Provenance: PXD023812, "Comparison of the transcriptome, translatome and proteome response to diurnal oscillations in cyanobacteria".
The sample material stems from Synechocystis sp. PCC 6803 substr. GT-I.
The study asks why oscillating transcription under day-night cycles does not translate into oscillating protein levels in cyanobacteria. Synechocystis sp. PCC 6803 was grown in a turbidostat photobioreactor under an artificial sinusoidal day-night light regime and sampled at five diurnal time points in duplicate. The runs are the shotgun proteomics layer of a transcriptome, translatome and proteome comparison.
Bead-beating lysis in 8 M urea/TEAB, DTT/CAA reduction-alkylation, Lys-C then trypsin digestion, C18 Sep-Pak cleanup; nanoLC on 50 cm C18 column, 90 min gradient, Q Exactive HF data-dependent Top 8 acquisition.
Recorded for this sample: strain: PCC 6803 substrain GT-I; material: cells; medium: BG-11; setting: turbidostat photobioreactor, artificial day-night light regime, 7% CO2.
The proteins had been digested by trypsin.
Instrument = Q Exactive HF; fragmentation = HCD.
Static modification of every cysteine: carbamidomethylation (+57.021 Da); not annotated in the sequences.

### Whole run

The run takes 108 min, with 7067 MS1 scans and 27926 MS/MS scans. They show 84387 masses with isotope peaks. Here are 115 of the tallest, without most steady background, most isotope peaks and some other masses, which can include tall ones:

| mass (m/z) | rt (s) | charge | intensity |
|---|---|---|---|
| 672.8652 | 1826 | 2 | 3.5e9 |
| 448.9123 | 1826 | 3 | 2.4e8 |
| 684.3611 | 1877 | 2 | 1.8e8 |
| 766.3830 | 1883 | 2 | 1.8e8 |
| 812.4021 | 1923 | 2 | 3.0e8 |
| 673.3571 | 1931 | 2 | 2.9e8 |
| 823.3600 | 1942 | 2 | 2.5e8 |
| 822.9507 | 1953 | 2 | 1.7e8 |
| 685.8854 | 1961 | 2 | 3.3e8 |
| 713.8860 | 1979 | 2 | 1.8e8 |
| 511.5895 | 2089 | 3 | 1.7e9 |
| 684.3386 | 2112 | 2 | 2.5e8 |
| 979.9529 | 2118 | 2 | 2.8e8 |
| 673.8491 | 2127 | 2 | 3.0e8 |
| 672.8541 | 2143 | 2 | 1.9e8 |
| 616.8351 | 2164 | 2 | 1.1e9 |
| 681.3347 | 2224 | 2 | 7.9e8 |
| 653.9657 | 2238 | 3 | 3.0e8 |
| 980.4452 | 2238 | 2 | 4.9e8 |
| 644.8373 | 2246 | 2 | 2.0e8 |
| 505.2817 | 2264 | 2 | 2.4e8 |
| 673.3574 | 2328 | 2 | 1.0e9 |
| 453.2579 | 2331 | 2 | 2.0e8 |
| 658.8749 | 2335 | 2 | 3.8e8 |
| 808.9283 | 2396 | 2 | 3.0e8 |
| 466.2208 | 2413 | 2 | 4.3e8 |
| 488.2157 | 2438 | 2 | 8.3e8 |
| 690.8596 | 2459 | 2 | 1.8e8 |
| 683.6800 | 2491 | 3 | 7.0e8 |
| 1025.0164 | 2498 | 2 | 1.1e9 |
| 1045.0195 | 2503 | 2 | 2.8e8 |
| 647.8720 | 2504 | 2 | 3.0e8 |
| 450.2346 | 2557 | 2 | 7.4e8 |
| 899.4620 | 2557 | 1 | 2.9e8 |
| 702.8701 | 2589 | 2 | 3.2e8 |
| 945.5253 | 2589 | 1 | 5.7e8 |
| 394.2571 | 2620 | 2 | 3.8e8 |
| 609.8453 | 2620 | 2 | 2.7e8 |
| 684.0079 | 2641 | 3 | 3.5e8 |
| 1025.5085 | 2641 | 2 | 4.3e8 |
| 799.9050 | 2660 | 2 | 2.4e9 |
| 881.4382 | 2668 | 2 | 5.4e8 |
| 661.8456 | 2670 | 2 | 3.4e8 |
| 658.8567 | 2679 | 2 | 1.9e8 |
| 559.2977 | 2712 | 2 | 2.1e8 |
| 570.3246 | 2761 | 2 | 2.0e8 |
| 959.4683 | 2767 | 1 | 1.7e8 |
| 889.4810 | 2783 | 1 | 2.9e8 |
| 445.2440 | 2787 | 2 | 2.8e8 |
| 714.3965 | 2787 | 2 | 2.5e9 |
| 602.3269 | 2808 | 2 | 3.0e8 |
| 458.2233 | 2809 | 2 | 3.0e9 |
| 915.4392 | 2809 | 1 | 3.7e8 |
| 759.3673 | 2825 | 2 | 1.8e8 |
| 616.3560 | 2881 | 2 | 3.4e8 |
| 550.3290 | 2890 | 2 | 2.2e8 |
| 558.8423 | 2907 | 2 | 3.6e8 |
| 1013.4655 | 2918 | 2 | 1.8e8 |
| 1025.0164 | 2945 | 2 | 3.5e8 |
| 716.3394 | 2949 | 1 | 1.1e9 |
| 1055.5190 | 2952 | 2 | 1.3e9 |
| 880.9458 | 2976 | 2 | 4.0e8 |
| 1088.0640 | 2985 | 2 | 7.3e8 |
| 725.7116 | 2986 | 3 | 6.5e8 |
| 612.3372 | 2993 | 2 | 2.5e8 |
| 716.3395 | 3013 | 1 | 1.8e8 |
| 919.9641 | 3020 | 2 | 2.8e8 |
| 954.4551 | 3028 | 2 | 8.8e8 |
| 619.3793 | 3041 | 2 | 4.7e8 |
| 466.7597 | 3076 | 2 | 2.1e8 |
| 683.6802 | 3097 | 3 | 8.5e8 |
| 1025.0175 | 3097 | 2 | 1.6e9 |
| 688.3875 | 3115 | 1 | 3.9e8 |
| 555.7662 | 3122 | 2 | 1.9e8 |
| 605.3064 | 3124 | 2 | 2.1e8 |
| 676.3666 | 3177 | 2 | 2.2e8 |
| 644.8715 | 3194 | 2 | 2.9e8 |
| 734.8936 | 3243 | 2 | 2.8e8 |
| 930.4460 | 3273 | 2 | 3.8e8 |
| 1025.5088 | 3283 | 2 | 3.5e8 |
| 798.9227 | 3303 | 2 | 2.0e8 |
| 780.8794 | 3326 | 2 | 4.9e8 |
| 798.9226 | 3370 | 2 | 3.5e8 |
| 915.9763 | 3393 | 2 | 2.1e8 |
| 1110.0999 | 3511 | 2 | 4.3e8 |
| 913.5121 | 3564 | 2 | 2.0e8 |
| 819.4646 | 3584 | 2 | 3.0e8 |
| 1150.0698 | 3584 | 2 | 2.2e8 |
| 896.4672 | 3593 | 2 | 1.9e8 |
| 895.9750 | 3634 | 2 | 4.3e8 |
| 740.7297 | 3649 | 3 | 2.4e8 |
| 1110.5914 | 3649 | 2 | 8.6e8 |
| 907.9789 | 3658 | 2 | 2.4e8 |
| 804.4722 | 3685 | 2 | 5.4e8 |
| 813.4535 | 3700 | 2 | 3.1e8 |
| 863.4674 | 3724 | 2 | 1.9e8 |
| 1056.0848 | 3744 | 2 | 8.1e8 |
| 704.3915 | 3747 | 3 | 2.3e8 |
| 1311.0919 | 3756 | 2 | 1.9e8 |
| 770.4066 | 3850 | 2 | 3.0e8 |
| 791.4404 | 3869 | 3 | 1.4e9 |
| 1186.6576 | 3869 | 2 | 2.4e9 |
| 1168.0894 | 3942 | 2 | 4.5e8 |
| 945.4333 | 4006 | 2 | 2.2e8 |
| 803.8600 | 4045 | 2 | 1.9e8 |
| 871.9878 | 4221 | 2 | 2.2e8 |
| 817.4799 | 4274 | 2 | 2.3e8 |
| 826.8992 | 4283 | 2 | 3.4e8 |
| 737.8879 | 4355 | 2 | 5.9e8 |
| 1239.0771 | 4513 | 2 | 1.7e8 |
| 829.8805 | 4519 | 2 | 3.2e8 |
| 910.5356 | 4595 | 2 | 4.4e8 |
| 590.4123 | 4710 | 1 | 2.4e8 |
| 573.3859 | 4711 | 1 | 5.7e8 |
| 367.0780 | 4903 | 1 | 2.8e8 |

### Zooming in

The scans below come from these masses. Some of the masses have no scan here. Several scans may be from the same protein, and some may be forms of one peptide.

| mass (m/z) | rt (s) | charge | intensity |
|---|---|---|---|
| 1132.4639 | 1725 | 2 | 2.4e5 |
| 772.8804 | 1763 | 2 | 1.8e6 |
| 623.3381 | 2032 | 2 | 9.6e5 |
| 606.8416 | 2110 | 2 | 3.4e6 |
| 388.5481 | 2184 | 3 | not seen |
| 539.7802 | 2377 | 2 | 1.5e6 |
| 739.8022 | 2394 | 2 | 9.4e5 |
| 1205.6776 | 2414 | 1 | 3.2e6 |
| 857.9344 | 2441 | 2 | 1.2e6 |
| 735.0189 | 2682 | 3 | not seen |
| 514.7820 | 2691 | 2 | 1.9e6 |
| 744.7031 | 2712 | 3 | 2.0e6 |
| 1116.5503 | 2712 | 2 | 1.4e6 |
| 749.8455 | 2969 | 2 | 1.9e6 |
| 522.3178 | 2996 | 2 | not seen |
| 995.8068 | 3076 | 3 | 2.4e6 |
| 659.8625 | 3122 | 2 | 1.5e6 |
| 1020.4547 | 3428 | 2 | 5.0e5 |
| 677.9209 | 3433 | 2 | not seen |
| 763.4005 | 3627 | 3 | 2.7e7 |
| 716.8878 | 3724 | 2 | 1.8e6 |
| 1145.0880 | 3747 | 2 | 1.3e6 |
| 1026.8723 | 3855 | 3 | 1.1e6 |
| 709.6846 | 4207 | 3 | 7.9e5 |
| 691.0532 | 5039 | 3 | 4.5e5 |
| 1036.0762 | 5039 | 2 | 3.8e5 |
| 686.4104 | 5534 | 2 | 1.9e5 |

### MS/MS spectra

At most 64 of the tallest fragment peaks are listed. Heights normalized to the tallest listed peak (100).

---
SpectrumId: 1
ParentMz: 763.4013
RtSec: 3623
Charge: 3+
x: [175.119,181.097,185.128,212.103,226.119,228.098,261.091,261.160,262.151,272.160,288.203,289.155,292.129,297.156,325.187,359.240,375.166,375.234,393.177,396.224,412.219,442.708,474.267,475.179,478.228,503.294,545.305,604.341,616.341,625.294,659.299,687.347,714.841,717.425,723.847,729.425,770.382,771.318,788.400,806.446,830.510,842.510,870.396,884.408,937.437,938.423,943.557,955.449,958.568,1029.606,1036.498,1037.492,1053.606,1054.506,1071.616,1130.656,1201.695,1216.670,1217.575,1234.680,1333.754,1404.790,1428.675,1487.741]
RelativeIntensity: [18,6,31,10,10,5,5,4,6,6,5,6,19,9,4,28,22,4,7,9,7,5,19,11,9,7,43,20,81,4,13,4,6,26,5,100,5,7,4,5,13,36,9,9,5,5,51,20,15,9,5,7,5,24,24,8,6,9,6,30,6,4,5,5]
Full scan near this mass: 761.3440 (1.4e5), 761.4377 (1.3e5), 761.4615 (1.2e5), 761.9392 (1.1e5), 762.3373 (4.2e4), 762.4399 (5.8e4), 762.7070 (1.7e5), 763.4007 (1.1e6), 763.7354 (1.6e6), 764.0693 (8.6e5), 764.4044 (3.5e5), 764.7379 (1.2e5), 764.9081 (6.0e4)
Assignment: AISSANDPQAVYQTLLAADALR
ID confidence: confident
Assignments: 175.119 y1, 185.128 b2, 226.119 internal PQ, 272.160 b3, 288.203 y2, 292.129 internal YQ, 297.156 internal PQA, 359.240 y3, 375.166 internal YQT-H2O, 393.177 internal YQT, 396.224 internal PQAV, 412.219 b5-H2O, 474.267 y4, 545.305 y5, 616.341 y6, 659.299 b7, 687.347 internal PQAVYQ, 729.425 y7, 806.446 y15-H2O(2+), 842.510 y8, 884.408 b9, 937.437 b10-H2O, 938.423 b10-NH3, 943.557 y9, 955.449 b10, 1036.498 b11-H2O, 1037.492 b11-NH3, 1053.606 y10-H2O, 1071.616 y10, 1216.670 y11-H2O, 1217.575 b12, 1234.680 y11, 1333.754 y12, 1404.790 y13, 1428.675 b14-H2O

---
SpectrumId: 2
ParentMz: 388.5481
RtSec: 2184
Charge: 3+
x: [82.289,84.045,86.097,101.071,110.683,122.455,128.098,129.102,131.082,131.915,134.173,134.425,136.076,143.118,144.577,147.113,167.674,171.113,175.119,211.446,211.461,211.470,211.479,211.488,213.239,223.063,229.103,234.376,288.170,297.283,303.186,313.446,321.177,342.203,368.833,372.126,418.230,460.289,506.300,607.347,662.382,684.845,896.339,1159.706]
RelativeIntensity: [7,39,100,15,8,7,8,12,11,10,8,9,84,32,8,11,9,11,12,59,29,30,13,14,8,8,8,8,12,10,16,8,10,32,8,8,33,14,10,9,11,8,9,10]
Assignment: IIDIYQPSSK
ID confidence: fairly confident
Assignments: 84.045 Q-NH3 immonium, 86.097 L/I immonium, 101.071 Q immonium, 129.102 y1-H2O, 136.076 Y immonium, 147.113 y1, 321.177 y3, 342.203 b3, 418.230 y4

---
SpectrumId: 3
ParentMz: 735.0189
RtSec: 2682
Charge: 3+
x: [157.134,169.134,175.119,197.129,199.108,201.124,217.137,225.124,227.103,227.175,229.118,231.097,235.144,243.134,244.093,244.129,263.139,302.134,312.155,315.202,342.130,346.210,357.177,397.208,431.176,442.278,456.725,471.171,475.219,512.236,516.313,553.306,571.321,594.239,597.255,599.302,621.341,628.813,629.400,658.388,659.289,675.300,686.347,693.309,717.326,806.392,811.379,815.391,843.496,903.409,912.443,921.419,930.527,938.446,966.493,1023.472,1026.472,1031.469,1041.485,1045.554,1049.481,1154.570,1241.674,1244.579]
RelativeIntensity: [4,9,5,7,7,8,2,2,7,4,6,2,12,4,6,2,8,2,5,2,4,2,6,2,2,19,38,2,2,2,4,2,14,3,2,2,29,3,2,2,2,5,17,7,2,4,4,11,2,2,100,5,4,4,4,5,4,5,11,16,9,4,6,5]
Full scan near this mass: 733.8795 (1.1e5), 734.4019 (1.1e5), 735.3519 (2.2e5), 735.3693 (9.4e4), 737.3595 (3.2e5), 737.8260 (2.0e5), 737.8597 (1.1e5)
Assignment: VYTEAELDQLEPEDEPVAR
ID confidence: confident
Assignments: 169.134 internal PV-CO, 175.119 y1, 197.129 internal PV, 199.108 internal EP-CO, 201.124 internal LD-CO, 225.124 internal EL-H2O, 227.103 internal EP, 229.118 internal LD, 231.097 internal TE, 235.144 a2, 243.134 internal EL, 244.093 internal DQ, 263.139 b2, 302.134 internal TEA, 342.130 internal PED, 357.177 internal LDQ, 397.208 internal EPVA, 431.176 internal TEAE, 442.278 y4, 456.725 y8(2+), 471.171 internal EPED, 475.219 b4-H2O, 512.236 y9-H2O(2+), 553.306 y5-H2O, 571.321 y5, 675.300 b6-H2O, 686.347 y6, 693.309 b6, 806.392 b7, 815.391 y7, 903.409 b8-H2O, 912.443 y8, 921.419 b8, 1023.472 y9-H2O, 1031.469 b9-H2O, 1041.485 y9, 1049.481 b9, 1154.570 y10

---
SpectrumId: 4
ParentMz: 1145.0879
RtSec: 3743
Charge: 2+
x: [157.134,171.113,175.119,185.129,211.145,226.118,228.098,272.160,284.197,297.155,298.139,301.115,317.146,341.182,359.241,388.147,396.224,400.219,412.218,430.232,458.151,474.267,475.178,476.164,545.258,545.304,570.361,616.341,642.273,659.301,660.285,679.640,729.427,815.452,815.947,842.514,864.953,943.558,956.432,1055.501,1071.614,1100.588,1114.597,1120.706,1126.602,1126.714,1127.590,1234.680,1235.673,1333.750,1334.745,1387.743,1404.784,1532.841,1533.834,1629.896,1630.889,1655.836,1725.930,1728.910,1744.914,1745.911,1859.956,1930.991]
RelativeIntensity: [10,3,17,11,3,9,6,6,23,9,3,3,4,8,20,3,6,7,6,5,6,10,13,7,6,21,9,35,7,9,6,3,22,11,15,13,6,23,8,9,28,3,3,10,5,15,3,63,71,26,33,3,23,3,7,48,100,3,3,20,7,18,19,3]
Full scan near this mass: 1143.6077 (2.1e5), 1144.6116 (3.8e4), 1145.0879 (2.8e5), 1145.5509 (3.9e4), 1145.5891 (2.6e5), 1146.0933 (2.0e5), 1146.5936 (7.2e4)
Relative to scan 1, this peptide measures about 0.98 Da heavier. Shared peaks include scan 1's y6, y7, y8, y9, y10, y11, y12 and y13. Shifted by that mass: scan 1's b7 to 660.285, b10 to 956.432.
Assignment: AISSAN[Deamidated]DPQAVYQTLLAADALR
ID confidence: confident
Assignments: 157.134 a2, 171.113 internal AV, 175.119 y1, 185.129 b2, 226.118 internal PQ, 272.160 b3, 297.155 internal PQA, 341.182 b4-H2O, 359.241 y3, 396.224 internal PQAV, 412.218 b5-H2O, 430.232 b5, 474.267 y4, 545.258 b6, 545.304 y5, 616.341 y6, 642.273 b7-H2O, 660.285 b7, 729.427 y7, 815.452 y15(2+), 815.947 y15(2+) isotope, 842.514 y8, 943.558 y9, 956.432 b10, 1055.501 b11, 1071.614 y10, 1234.680 y11, 1235.673 y11 isotope, 1333.750 y12, 1334.745 y12 isotope, 1404.784 y13, 1532.841 y14, 1629.896 y15, 1655.836 b16-H2O, 1744.914 y16, 1859.956 y17, 1930.991 y18

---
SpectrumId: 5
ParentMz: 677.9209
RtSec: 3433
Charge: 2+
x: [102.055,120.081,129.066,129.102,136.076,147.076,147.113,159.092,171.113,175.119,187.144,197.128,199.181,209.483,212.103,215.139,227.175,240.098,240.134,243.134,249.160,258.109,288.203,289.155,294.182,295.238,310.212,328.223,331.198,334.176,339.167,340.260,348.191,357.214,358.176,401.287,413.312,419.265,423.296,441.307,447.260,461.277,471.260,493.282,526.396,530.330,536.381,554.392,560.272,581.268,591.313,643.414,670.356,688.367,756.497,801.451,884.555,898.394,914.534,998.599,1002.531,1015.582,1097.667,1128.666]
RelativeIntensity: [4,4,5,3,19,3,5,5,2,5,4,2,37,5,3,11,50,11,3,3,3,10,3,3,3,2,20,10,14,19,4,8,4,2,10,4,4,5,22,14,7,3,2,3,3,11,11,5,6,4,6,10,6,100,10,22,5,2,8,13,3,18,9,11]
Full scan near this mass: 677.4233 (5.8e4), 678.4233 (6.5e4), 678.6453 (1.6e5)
Assignment: ILLTIIPPYPSK
ID confidence: confident
Assignments: 129.102 y1-H2O, 136.076 Y immonium, 147.113 y1, 187.144 internal LT-CO, 197.128 internal LT-H2O, 199.181 a2, 215.139 internal LT, 227.175 b2, 310.212 internal LLT-H2O, 328.223 internal LLT, 331.198 y3, 340.260 b3, 358.176 internal PPY, 413.312 a4, 423.296 b4-H2O, 441.307 b4, 471.260 internal IPPY, 526.396 a5, 536.381 b5-H2O, 554.392 b5, 591.313 y5, 670.356 y6-H2O, 688.367 y6, 801.451 y7, 914.534 y8, 1015.582 y9, 1128.666 y10

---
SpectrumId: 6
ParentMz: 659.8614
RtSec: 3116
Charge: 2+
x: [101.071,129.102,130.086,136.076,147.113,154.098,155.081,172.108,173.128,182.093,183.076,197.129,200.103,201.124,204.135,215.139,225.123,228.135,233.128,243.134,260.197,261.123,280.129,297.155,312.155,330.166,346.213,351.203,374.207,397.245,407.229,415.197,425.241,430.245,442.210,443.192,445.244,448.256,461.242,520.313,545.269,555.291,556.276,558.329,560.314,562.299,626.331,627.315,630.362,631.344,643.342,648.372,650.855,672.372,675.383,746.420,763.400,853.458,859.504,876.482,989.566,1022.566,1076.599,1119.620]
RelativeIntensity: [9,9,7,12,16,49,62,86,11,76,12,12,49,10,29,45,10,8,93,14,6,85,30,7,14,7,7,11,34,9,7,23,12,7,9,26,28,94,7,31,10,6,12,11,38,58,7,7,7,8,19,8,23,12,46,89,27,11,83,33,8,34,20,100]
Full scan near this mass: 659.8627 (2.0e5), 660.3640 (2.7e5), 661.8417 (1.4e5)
Assignment: QAPYLAINPFGK
ID confidence: confident
Assignments: 101.071 a1, 129.102 y1-H2O, 130.086 y1-NH3, 136.076 Y immonium, 147.113 y1, 172.108 a2, 182.093 b2-H2O, 183.076 b2-NH3, 200.103 b2, 204.135 y2, 228.135 internal IN, 233.128 internal PY-CO, 261.123 internal PY, 280.129 b3-NH3, 297.155 b3, 351.203 y3, 374.207 internal PYL, 430.245 y4-H2O, 442.210 b4-H2O, 443.192 b4-NH3, 445.244 internal APYL, 448.256 y4, 545.269 y5-NH3, 555.291 b5-H2O, 556.276 b5-NH3, 558.329 internal PYLAI, 560.314 y10(2+), 562.299 y5, 626.331 b6-H2O, 627.315 b6-NH3, 650.855 precursor-H2O(2+), 672.372 internal PYLAIN, 675.383 y6, 746.420 y7, 853.458 b8-H2O, 859.504 y8, 1022.566 y9, 1119.620 y10
Probably co-isolated: ELSLLDQPYIK (2+, m/z 659.87): 243.134 b2, 260.197 y2, 330.166 b3, 520.313 y4, 648.372 y5, 763.400 y6, 876.482 y7, 989.566 y8, 1076.599 y9

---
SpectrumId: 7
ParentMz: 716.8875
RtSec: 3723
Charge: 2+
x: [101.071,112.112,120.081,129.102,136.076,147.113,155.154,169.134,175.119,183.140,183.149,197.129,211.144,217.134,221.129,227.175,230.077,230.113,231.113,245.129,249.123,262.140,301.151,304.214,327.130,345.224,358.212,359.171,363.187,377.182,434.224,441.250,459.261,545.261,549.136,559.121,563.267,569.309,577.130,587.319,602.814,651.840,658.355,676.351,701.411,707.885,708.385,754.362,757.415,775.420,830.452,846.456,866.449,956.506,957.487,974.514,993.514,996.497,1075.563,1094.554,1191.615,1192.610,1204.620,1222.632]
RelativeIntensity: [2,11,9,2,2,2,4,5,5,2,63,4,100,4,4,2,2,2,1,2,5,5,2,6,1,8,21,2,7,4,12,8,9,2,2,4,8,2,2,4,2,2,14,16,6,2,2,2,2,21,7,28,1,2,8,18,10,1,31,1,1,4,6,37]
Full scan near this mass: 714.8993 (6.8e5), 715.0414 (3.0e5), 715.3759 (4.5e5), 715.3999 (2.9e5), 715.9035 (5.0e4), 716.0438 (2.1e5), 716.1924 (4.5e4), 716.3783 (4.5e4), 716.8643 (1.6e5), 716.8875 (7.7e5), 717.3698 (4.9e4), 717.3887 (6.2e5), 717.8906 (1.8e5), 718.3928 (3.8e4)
Assignment: [Delta:H(2)C(2)]-LAFTQAVLEATDK
ID confidence: fairly confident
Assignments: 101.071 Q immonium, 112.112 a1, 120.081 F immonium, 129.102 y1-H2O, 147.113 y1, 183.149 a2, 211.144 b2, 221.129 internal FT-CO, 230.113 internal TQ, 231.113 internal FT-H2O, 249.123 internal FT, 262.140 y2, 301.151 internal TQA, 358.212 b3, 359.171 internal FTQ-H2O, 363.187 y3, 377.182 internal FTQ, 434.224 y4, 441.250 b4-H2O, 459.261 b4, 545.261 y5-H2O, 563.267 y5, 569.309 b5-H2O, 587.319 b5, 602.814 y11-H2O(2+), 658.355 b6, 676.351 y6, 707.885 precursor-H2O(2+), 708.385 precursor-H2O(2+) isotope, 775.420 y7, 846.456 y8, 956.506 y9-H2O, 957.487 y9-NH3, 974.514 y9, 1075.563 y10, 1204.620 y11-H2O, 1222.632 y11

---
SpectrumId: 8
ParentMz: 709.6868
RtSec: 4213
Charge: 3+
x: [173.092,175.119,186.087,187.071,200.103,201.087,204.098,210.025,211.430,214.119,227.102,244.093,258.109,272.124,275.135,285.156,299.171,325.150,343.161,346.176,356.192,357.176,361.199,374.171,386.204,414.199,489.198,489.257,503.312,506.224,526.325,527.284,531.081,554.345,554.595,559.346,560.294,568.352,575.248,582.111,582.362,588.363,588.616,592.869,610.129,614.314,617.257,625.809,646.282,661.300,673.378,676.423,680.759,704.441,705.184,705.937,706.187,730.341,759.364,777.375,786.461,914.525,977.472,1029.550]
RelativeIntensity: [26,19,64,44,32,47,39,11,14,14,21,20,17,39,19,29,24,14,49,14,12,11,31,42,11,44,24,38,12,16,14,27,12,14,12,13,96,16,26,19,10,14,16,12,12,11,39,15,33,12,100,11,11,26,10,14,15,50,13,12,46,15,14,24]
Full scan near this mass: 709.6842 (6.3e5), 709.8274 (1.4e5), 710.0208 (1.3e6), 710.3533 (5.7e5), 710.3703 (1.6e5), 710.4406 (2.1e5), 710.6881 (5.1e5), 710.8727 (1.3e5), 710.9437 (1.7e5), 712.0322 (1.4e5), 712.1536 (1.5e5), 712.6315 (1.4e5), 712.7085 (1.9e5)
Assignment: AEAAAISYPEFFGTLGQVAQG
ID confidence: fairly confident
Assignments: 173.092 a2, 186.087 y2-H2O, 187.071 y2-NH3, 201.087 b2, 204.098 y2, 214.119 internal AAA, 258.109 y3-NH3, 272.124 b3, 275.135 y3, 285.156 internal GQV, 299.171 internal LGQ, 325.150 b4-H2O, 343.161 b4, 356.192 y4-H2O, 357.176 y4-NH3, 374.171 internal PEF, 386.204 a5, 414.199 b5, 527.284 b6, 614.314 b7, 759.364 b8-H2O, 777.375 b8

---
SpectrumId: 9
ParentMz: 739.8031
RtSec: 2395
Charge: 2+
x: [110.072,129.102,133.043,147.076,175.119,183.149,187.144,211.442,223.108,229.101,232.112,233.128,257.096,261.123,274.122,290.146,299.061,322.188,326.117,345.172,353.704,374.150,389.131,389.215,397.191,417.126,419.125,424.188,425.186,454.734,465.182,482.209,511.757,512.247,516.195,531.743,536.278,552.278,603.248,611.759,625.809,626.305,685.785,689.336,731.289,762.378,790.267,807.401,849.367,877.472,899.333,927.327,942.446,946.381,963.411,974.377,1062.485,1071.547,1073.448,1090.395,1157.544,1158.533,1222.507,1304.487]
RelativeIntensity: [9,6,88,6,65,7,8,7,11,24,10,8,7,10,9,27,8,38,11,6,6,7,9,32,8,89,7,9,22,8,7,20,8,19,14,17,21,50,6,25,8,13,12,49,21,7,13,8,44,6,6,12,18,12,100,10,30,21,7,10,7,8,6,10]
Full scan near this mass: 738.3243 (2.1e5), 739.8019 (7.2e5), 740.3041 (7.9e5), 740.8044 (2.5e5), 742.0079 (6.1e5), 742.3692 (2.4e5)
Assignment: no peptide assigned

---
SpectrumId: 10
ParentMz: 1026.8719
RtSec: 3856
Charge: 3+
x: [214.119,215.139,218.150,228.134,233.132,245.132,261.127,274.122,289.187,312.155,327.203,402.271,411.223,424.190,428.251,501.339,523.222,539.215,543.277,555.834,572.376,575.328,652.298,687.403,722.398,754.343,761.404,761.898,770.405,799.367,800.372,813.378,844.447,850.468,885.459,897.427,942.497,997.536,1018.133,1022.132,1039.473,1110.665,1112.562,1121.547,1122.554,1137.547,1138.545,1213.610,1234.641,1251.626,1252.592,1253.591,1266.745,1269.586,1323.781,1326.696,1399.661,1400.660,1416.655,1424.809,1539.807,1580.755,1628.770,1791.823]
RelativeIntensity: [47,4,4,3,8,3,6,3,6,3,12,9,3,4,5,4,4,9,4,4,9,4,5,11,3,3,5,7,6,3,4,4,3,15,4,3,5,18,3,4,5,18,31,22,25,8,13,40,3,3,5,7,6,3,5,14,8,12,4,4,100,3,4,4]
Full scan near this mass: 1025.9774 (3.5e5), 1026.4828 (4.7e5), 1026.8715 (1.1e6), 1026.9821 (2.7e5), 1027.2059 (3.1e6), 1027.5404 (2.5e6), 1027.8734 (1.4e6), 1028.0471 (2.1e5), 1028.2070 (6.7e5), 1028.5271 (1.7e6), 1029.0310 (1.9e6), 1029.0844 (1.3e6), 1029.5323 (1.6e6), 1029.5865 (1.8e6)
Assignment: not identified
Some peaks fit a peptide that may have been co-isolated: M[Oxidation]IYDIFMPALSSTMTEGK (2+, m/z 1025.98): 261.127 b2, 424.190 b3, 539.215 b4, 652.298 b5, 799.367 b6, 1121.547 y11, 1252.592 y12, 1399.661 y13

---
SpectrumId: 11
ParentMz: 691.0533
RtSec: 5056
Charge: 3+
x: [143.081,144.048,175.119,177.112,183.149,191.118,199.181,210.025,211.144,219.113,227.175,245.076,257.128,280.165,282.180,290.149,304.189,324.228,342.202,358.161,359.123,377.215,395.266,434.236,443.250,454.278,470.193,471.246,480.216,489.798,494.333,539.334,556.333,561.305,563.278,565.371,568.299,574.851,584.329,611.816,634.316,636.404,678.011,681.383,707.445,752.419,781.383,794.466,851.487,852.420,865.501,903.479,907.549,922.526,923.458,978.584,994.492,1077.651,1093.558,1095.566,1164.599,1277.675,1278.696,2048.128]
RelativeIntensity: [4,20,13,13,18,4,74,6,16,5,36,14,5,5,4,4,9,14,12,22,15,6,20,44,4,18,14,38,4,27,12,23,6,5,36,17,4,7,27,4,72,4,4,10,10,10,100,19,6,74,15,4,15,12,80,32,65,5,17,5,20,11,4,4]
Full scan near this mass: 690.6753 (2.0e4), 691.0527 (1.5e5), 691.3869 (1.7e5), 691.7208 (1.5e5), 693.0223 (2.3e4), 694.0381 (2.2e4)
Assignment: LIDEIPILAVAAAFAEGTTR
ID confidence: confident
Assignments: 143.081 internal AA, 175.119 y1, 183.149 internal IP-CO, 191.118 internal AF-CO, 199.181 a2, 211.144 internal IP, 219.113 internal AF, 227.175 b2, 245.076 internal DE, 290.149 internal AAF, 324.228 internal IPI, 342.202 b3, 358.161 internal IDE, 377.215 y3, 395.266 internal PILA, 434.236 y4, 443.250 a4, 471.246 b4, 494.333 internal PILAV, 556.333 a5, 563.278 y5, 565.371 internal PILAVA, 584.329 b5, 634.316 y6, 681.383 b6, 781.383 y7, 794.466 b7, 852.420 y8, 907.549 b8, 923.458 y9, 978.584 b9, 994.492 y10, 1077.651 b10, 1093.558 y11, 1164.599 y12, 1277.675 y13

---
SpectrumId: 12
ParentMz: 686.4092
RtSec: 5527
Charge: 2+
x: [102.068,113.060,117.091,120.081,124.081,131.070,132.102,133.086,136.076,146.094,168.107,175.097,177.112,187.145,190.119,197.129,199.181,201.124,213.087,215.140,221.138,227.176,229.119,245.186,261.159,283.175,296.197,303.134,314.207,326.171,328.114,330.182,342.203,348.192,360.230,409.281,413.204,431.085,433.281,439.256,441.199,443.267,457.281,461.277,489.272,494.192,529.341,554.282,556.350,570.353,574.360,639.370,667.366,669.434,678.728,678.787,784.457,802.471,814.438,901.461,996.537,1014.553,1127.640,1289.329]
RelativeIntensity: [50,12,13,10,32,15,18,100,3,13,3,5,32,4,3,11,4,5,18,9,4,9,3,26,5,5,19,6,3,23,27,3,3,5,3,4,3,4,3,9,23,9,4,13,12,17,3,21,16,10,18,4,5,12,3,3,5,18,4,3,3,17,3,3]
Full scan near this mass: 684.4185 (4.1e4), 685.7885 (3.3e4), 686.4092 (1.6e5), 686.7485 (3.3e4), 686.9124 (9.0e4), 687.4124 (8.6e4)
Assignment: LTVFLLDPDLLL
ID confidence: confident
Assignments: 120.081 F immonium, 132.102 y1, 187.145 a2, 197.129 b2-H2O, 215.140 b2, 227.176 y2-H2O, 245.186 y2, 296.197 b3-H2O, 314.207 b3, 326.171 internal LDP, 328.114 internal DPD, 330.182 internal TVF-H2O, 342.203 internal LLD, 348.192 internal TVF, 360.230 internal VFL, 433.281 a4, 439.256 internal LLDP, 441.199 internal LDPD, 443.267 b4-H2O, 461.277 b4, 489.272 internal FLLD, 556.350 b5-H2O, 570.353 y5, 574.360 b5, 667.366 y6-H2O, 669.434 b6-H2O, 784.457 b7-H2O, 802.471 b7, 996.537 b9-H2O, 1014.553 b9, 1127.640 b10

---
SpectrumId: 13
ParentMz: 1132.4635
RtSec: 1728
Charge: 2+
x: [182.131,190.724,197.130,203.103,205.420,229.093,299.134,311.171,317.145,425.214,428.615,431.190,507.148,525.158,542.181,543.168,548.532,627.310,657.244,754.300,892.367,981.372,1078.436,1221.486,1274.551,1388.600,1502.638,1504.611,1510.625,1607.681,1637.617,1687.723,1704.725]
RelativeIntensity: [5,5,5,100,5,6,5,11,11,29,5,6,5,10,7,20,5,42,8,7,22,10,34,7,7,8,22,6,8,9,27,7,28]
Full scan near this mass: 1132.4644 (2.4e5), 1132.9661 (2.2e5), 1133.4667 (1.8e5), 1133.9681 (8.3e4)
Assignment: GEGDSNPPPPSGEDN[Deamidated]GEPVNNPS
ID confidence: leaning
Assignments: 197.130 internal PV, 203.103 y2, 229.093 internal NN, 299.134 y3-H2O, 311.171 internal PVN, 317.145 y3, 425.214 internal PVNN, 431.190 y4, 542.181 b6-H2O, 543.168 b6-NH3, 627.310 y6, 657.244 b7, 754.300 b8, 1510.625 y15, 1607.681 y16, 1637.617 b17, 1687.723 y17-NH3, 1704.725 y17

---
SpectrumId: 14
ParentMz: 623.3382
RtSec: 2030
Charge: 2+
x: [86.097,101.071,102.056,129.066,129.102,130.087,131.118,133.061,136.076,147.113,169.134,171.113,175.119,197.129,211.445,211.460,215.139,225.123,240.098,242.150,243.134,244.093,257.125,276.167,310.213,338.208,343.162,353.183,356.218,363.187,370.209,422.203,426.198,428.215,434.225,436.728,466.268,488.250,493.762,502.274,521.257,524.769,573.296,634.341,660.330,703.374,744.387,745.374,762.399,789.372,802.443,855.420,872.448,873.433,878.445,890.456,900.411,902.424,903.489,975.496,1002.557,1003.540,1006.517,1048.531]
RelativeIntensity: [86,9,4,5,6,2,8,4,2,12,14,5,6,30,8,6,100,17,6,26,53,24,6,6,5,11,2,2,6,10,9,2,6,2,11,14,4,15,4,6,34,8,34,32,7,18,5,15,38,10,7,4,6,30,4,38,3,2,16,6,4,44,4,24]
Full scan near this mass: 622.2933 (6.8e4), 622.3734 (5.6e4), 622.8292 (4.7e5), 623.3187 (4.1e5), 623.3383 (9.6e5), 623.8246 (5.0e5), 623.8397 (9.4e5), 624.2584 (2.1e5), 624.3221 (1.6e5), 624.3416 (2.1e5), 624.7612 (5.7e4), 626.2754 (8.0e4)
Assignment: EIIQQLSASEK
ID confidence: confident
Assignments: 86.097 L/I immonium, 101.071 Q immonium, 102.056 a1, 129.102 y1-H2O, 130.087 y1-NH3, 147.113 y1, 215.139 a2, 225.123 b2-H2O, 242.150 internal IQ, 243.134 b2, 257.125 internal QQ, 338.208 b3-H2O, 356.218 b3, 363.187 y3, 370.209 internal IQQ, 434.225 y4, 436.728 y8-H2O(2+), 466.268 b4-H2O, 493.762 y9-NH3(2+), 502.274 y9(2+), 521.257 y5, 634.341 y6, 744.387 y7-H2O, 745.374 y7-NH3, 762.399 y7, 872.448 y8-H2O, 873.433 y8-NH3, 890.456 y8, 1003.540 y9

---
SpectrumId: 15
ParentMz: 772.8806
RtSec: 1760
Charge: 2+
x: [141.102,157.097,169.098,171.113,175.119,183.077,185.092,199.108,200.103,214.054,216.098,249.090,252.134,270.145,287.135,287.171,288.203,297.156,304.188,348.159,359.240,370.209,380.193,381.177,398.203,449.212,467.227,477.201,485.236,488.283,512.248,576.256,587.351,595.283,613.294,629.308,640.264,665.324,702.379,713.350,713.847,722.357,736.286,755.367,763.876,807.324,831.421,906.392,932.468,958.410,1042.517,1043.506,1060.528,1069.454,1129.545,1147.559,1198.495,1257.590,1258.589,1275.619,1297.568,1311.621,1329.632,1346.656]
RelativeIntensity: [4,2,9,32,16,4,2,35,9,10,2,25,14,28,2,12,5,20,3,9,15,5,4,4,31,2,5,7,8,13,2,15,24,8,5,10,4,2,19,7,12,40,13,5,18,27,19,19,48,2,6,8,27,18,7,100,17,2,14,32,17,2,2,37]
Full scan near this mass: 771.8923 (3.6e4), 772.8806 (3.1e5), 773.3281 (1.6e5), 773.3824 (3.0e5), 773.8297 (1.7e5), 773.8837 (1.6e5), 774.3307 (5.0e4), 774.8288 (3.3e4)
Assignment: TPAQSQTEDVEALR
ID confidence: confident
Assignments: 141.102 internal PA-CO, 169.098 internal PA, 171.113 a2, 175.119 y1, 199.108 b2, 200.103 internal AQ, 216.098 internal QS, 252.134 b3-H2O, 270.145 b3, 287.135 internal AQS, 288.203 y2, 297.156 internal PAQ, 359.240 y3, 370.209 a4, 380.193 b4-H2O, 381.177 b4-NH3, 398.203 b4, 467.227 b5-H2O, 485.236 b5, 488.283 y4, 512.248 internal PAQSQ, 587.351 y5, 595.283 b6-H2O, 613.294 b6, 629.308 y11-H2O(2+), 665.324 y12-NH3(2+), 702.379 y6, 713.350 y13-H2O(2+), 713.847 y13-NH3(2+), 722.357 y13(2+), 763.876 precursor-H2O(2+), 831.421 y7, 932.468 y8, 958.410 b9, 1042.517 y9-H2O, 1043.506 y9-NH3, 1060.528 y9, 1129.545 y10-H2O, 1147.559 y10, 1258.589 y11-NH3, 1275.619 y11, 1329.632 y12-NH3, 1346.656 y12
Probably co-isolated: TM[Oxidation]VEYVACPSCGR (2+, m/z 773.33): 249.090 b2, 348.159 b3, 477.201 b4, 576.256 y5, 640.264 b5, 736.286 y6, 807.324 y7, 906.392 y8, 1069.454 y9, 1198.495 y10, 1297.568 y11

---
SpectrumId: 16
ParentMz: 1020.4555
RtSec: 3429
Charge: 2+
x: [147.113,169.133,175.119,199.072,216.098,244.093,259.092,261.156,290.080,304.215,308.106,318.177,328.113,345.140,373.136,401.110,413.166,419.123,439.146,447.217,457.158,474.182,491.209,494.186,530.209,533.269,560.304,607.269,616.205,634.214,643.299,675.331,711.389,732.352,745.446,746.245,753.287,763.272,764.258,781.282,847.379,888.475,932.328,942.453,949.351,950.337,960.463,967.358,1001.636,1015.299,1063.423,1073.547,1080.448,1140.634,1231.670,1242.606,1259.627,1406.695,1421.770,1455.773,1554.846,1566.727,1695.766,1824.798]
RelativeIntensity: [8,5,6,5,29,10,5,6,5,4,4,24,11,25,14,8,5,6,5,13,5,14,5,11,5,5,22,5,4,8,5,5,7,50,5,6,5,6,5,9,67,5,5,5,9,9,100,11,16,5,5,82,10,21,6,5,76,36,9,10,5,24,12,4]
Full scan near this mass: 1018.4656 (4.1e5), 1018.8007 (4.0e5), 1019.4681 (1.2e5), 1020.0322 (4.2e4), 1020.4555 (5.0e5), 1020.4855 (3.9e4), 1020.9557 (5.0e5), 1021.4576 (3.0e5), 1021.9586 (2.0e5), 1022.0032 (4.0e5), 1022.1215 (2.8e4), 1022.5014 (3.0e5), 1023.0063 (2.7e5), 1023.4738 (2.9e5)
Assignment: TNEECFWIIDGDLEGNK
ID confidence: confident
Assignments: 147.113 y1, 199.072 b2-NH3, 216.098 b2, 244.093 internal NE, 259.092 internal EE, 261.156 y2, 290.080 internal EC, 308.106 internal CF, 318.177 y3, 328.113 b3-NH3, 345.140 b3, 373.136 internal NEE, 401.110 internal EEC-H2O, 419.123 internal EEC, 447.217 y4, 457.158 b4-NH3, 474.182 b4, 494.186 internal CFW, 560.304 y5, 607.269 internal CFWI, 616.205 b5-H2O, 634.214 b5, 675.331 y6, 732.352 y7, 753.287 a6, 763.272 b6-H2O, 764.258 b6-NH3, 781.282 b6, 847.379 y8, 942.453 y9-H2O, 949.351 b7-H2O, 950.337 b7-NH3, 960.463 y9, 967.358 b7, 1063.423 b8-NH3, 1073.547 y10, 1080.448 b8, 1242.606 y11-NH3, 1259.627 y11, 1406.695 y12, 1566.727 y13, 1695.766 y14, 1824.798 y15

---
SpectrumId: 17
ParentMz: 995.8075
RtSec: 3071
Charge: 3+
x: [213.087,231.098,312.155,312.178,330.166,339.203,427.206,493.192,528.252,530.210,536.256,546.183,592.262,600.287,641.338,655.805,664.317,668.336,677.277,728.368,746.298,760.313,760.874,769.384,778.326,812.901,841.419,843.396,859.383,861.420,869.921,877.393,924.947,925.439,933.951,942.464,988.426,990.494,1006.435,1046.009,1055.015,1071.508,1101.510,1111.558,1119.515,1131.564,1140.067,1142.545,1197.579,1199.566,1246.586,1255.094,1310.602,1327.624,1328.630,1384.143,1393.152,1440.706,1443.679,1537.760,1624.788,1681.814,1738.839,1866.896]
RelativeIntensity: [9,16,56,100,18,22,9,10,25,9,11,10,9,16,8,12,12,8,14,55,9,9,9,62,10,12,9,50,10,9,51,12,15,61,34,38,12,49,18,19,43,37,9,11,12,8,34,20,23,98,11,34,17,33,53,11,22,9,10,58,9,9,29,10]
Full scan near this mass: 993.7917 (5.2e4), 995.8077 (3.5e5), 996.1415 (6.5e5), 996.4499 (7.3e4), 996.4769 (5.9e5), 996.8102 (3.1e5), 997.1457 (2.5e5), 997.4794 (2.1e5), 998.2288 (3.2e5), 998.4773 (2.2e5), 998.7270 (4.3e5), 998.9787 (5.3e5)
Assignment: VTEFDDGLEIQGGSPLQGAEVDSLTDHR
ID confidence: confident
Assignments: 213.087 internal TE-H2O, 231.098 internal TE, 312.155 b3-H2O, 312.178 y2, 330.166 b3, 339.203 internal PLQ, 427.206 y3, 493.192 internal TEFD, 528.252 y4, 536.256 y9(2+), 592.262 b5, 600.287 y11(2+), 641.338 y5, 655.805 y12-NH3(2+), 664.317 y12(2+), 728.368 y6, 746.298 b7-H2O, 760.874 y14-NH3(2+), 769.384 y14(2+), 812.901 y15(2+), 843.396 y7, 859.383 b8-H2O, 869.921 y17(2+), 877.393 b8, 924.947 y18-H2O(2+), 925.439 y8-NH3, 933.951 y18(2+), 942.464 y8, 988.426 b9-H2O, 990.494 y19(2+), 1006.435 b9, 1046.009 y20-H2O(2+), 1055.015 y20(2+), 1071.508 y9, 1101.510 b10-H2O, 1111.558 y21(2+), 1119.515 b10, 1131.564 y22-NH3(2+), 1140.067 y22(2+), 1142.545 y10, 1197.579 y23(2+), 1199.566 y11, 1246.586 y24-NH3(2+), 1255.094 y24(2+), 1310.602 y12-NH3, 1327.624 y12, 1328.630 y25(2+), 1384.143 y26-H2O(2+), 1393.152 y26(2+), 1440.706 y13, 1443.679 y27(2+), 1537.760 y14, 1624.788 y15, 1681.814 y16, 1738.839 y17, 1866.896 y18

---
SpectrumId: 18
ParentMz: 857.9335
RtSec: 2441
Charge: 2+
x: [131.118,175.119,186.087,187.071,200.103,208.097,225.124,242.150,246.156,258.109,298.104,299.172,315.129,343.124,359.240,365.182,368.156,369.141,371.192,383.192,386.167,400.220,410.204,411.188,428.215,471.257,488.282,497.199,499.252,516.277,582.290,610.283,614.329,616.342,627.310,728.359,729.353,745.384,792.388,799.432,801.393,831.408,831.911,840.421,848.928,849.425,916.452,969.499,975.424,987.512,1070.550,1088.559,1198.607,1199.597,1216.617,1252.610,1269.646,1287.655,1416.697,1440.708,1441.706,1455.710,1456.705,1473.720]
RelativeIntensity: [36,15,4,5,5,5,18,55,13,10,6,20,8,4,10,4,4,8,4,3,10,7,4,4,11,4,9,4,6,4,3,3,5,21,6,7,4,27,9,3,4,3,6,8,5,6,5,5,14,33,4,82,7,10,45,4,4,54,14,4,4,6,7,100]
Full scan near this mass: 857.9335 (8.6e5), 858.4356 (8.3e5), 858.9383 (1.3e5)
Assignment: LQGEAQTELEQELAR
ID confidence: confident
Assignments: 175.119 y1, 186.087 internal QG, 187.071 internal GE, 200.103 internal AQ, 225.124 b2-NH3, 242.150 b2, 246.156 y2, 258.109 internal EQ, 299.172 b3, 315.129 internal QGE, 359.240 y3, 371.192 internal LEQ, 386.167 internal QGEA, 400.220 a4, 410.204 b4-H2O, 411.188 b4-NH3, 428.215 b4, 471.257 y4-NH3, 488.282 y4, 499.252 b5, 610.283 b6-NH3, 616.342 y5, 627.310 b6, 728.359 b7, 745.384 y6, 792.388 y14-H2O(2+), 801.393 y14(2+), 848.928 precursor-H2O(2+), 849.425 precursor-NH3(2+), 969.499 y8-H2O, 987.512 y8, 1070.550 y9-H2O, 1088.559 y9, 1198.607 y10-H2O, 1199.597 y10-NH3, 1216.617 y10, 1269.646 y11-H2O, 1287.655 y11, 1416.697 y12, 1455.710 y13-H2O, 1456.705 y13-NH3, 1473.720 y13

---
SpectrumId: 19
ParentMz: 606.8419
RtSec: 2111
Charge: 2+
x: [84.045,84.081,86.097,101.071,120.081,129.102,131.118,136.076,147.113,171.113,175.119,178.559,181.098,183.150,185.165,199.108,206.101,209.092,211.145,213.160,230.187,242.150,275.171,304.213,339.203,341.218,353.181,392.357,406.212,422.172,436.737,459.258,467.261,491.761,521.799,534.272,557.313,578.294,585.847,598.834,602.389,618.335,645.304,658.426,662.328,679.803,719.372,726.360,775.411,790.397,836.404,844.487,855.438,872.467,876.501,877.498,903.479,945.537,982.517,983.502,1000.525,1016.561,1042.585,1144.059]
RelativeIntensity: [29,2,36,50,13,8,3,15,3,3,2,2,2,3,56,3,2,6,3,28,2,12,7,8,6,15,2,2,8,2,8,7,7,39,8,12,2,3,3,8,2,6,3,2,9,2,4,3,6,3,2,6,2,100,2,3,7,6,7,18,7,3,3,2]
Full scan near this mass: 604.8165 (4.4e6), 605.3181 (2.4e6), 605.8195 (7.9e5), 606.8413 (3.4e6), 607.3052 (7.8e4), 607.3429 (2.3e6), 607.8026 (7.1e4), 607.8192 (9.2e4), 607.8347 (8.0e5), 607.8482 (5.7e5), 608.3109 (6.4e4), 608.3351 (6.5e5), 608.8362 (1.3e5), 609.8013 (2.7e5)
Assignment: VIQPLQQMGAK
ID confidence: confident
Assignments: 84.045 Q-NH3 immonium, 84.081 K-NH3 immonium, 86.097 L/I immonium, 101.071 Q immonium, 129.102 y1-H2O, 147.113 y1, 183.150 internal PL-CO, 185.165 a2, 211.145 internal PL, 213.160 b2, 242.150 internal IQ, 275.171 y3, 339.203 internal IQP, 341.218 b3, 406.212 y4, 436.737 y8(2+), 467.261 internal QPLQ, 534.272 y5, 557.313 y10(2+), 645.304 y6-NH3, 662.328 y6, 775.411 y7, 855.438 y8-NH3, 872.467 y8, 983.502 y9-NH3, 1000.525 y9

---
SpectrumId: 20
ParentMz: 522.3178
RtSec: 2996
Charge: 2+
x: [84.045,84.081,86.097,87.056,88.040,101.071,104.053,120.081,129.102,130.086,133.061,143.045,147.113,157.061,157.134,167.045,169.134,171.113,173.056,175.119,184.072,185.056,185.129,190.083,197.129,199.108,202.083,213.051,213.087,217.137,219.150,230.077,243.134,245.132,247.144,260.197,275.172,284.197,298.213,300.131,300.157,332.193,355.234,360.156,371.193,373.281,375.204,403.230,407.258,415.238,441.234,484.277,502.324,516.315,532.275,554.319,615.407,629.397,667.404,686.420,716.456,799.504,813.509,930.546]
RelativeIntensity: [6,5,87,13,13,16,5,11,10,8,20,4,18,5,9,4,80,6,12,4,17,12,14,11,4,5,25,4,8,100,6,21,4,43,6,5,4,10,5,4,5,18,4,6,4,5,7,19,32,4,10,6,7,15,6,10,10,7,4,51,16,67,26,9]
Assignment: LMLGLLAGQK
ID confidence: confident
Assignments: 84.045 Q-NH3 immonium, 84.081 K-NH3 immonium, 86.097 L/I immonium, 101.071 Q immonium, 104.053 M immonium, 129.102 y1-H2O, 130.086 y1-NH3, 147.113 y1, 157.134 internal LA-CO, 171.113 internal LG, 185.129 internal LA, 217.137 a2, 245.132 b2, 275.172 y2, 284.197 internal LGL, 298.213 internal LLA, 332.193 y3, 355.234 internal GLLA, 403.230 y4, 415.238 b4, 516.315 y5, 629.397 y6, 686.420 y7, 799.504 y8, 930.546 y9

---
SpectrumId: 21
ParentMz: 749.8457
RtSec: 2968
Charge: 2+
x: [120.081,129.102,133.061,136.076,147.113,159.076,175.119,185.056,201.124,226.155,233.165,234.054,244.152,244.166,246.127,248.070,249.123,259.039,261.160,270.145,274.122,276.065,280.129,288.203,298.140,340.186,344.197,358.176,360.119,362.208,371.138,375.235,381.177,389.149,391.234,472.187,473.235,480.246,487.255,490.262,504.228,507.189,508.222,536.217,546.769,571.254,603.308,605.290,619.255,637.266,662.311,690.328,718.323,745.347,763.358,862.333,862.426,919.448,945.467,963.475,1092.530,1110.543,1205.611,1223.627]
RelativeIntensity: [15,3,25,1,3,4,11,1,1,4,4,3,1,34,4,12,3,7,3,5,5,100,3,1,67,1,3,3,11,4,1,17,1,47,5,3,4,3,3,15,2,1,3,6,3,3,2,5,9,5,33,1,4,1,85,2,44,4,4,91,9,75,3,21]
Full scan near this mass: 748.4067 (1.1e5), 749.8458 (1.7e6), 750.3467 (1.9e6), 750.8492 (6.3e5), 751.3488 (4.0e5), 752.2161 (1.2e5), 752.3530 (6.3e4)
Assignment: DCLFTVTGDDSLR
ID confidence: confident
Assignments: 120.081 F immonium, 159.076 internal TG, 175.119 y1, 201.124 internal TV, 233.165 internal LF-CO, 246.127 internal CL-CO, 248.070 a2, 249.123 internal FT, 261.160 internal LF, 274.122 internal CL, 276.065 b2, 288.203 y2, 344.197 internal LFT-H2O, 362.208 internal LFT, 371.138 b3-H2O, 375.235 y3, 389.149 b3, 473.235 y4-NH3, 490.262 y4, 508.222 a4, 536.217 b4, 546.769 y10-H2O(2+), 603.308 y11-H2O(2+), 605.290 y5, 619.255 b5-H2O, 637.266 b5, 662.311 y6, 718.323 b6-H2O, 745.347 y7-H2O, 763.358 y7, 862.426 y8, 945.467 y9-H2O, 963.475 y9, 1092.530 y10-H2O, 1110.543 y10, 1205.611 y11-H2O, 1223.627 y11

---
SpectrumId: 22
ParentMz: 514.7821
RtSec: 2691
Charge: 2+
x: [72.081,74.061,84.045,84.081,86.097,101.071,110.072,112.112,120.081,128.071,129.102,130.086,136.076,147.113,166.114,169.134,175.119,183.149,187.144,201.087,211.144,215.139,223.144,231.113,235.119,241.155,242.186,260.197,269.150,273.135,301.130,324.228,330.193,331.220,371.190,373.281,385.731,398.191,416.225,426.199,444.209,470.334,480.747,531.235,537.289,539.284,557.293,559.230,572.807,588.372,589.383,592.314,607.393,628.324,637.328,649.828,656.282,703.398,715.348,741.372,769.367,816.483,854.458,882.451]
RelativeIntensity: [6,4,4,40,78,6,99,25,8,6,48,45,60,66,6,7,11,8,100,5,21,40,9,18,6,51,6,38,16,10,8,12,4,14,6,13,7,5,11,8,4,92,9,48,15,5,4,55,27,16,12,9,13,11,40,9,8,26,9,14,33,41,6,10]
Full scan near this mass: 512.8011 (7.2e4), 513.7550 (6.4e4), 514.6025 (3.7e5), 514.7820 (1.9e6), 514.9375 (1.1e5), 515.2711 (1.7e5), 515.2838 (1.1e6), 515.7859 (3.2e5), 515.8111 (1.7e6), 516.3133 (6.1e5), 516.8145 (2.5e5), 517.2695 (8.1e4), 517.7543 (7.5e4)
Assignment: [Gln->pyro-Glu]-QFYHPLLK
ID confidence: confident
Assignments: 84.045 a1, 84.081 K-NH3 immonium, 86.097 L/I immonium, 101.071 Q immonium, 110.072 H immonium, 120.081 F immonium, 129.102 y1-H2O, 130.086 y1-NH3, 136.076 Y immonium, 147.113 y1, 183.149 internal PL-CO, 211.144 internal PL, 231.113 a2, 235.119 internal HP, 242.186 y2-H2O, 260.197 y2, 273.135 internal YH-CO, 301.130 internal YH, 324.228 internal PLL, 373.281 y3, 385.731 y6(2+), 470.334 y4, 531.235 a4, 559.230 b4, 607.393 y5, 656.282 b5, 741.372 a6, 769.367 b6, 854.458 a7, 882.451 b7

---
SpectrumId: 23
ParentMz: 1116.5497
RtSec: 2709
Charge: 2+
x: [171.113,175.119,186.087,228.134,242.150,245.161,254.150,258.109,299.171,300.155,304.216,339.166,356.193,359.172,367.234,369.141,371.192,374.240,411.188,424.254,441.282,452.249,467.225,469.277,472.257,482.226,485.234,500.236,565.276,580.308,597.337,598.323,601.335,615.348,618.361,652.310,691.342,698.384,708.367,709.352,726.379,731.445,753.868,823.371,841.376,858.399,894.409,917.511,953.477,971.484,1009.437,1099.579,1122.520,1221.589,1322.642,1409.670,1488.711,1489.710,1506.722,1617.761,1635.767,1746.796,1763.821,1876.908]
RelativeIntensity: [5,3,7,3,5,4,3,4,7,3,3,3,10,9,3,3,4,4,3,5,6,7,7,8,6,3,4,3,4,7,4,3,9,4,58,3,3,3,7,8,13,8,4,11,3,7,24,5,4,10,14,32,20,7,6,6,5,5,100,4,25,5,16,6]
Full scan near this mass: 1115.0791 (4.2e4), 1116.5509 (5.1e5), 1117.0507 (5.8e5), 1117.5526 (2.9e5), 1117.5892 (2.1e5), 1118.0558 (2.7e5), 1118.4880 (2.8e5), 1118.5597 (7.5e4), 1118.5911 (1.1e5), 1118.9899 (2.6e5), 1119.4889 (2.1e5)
Assignment: GLGQLQEPSTVLDAGNSGTTMR
ID confidence: confident
Assignments: 171.113 b2, 175.119 y1, 186.087 internal GQ, 228.134 b3, 242.150 internal QL, 258.109 internal QE, 299.171 internal LGQ, 300.155 internal LDA, 339.166 b4-NH3, 356.193 b4, 371.192 internal LQE, 441.282 a5, 452.249 b5-NH3, 469.277 b5, 565.276 y5, 580.308 b6-NH3, 597.337 b6, 652.310 y6, 698.384 a7, 708.367 b7-H2O, 709.352 b7-NH3, 726.379 b7, 753.868 y15(2+), 823.371 y8, 894.409 y9, 1009.437 y10, 1122.520 y11, 1221.589 y12, 1322.642 y13, 1409.670 y14, 1488.711 y15-H2O, 1489.710 y15-H2O isotope, 1506.722 y15, 1617.761 y16-H2O, 1635.767 y16, 1746.796 y17-NH3, 1763.821 y17, 1876.908 y18

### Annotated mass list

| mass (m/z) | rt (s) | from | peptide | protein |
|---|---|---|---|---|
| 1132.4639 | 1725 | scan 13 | GEGDSNPPPPSGEDN[Deamidated]GEPVNNPS (uncertain) | Cation or drug efflux system protein (Q55584), if the peptide is right |
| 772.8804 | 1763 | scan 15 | TPAQSQTEDVEALR | Slr0455 protein (P74694) |
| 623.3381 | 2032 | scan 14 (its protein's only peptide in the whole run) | EIIQQLSASEK | 50S ribosomal protein L12 honologue (P73901) (rests on one peptide) |
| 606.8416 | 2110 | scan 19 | VIQPLQQMGAK | aroA |
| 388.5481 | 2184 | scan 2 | IIDIYQPSSK | rpsJ |
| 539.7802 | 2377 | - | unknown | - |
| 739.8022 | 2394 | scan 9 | unknown | - |
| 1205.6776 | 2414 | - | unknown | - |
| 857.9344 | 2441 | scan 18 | LQGEAQTELEQELAR | Sll0565 protein (P74742) |
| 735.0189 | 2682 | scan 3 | VYTEAELDQLEPEDEPVAR | slr0503 |
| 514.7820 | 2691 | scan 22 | [Gln->pyro-Glu]-QFYHPLLK | Slr1104 protein (P72748) |
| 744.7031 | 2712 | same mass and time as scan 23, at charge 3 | GLGQLQEPSTVLDAGNSGTTMR | aroA |
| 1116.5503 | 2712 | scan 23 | GLGQLQEPSTVLDAGNSGTTMR | aroA |
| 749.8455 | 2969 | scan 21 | DCLFTVTGDDSLR | aroA |
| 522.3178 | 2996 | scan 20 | LMLGLLAGQK | aroA |
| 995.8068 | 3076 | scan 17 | VTEFDDGLEIQGGSPLQGAEVDSLTDHR | aroA |
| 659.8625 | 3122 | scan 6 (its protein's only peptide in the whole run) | QAPYLAINPFGK | gst (rests on one peptide) |
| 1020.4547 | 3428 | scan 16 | TNEECFWIIDGDLEGNK | Slr1104 protein (P72748) |
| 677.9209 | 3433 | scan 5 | ILLTIIPPYPSK | ParA family chromosome partitioning protein (Q6YRW8) |
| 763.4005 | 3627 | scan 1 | AISSANDPQAVYQTLLAADALR | Sll0529 protein (Q55517) |
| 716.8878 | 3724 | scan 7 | [Delta:H(2)C(2)]-LAFTQAVLEATDK | Sll0529 protein (Q55517) |
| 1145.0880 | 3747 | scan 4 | AISSAN[Deamidated]DPQAVYQTLLAADALR | Sll0529 protein (Q55517) |
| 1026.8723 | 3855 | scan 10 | unknown | - |
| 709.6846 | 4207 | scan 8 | AEAAAISYPEFFGTLGQVAQG | aroA |
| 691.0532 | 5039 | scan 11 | LIDEIPILAVAAAFAEGTTR | aroA |
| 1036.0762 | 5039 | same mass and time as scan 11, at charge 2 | LIDEIPILAVAAAFAEGTTR | aroA |
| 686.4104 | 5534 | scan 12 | LTVFLLDPDLLL | Sll0044 protein (Q55442) |

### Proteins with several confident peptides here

- Scans 1, 4 and 7: 2 peptides of Sll0529 protein (sll0529, Q55517). These scans cover residues 39-60 and 272-284 of its 731 residues.
- Scans 8, 11, 17, 19, 20, 21 and 23: 7 peptides of 3-phosphoshikimate 1-carboxyvinyltransferase (aroA, Q59975). These scans cover residues 92-136, 143-153, 331-350, 379-406 and 427-447 of its 447 residues.
- Scans 16 and 22: 2 peptides of Slr1104 protein (slr1104, P72748). These scans cover residues 56-72 and 452-459 of its 613 residues.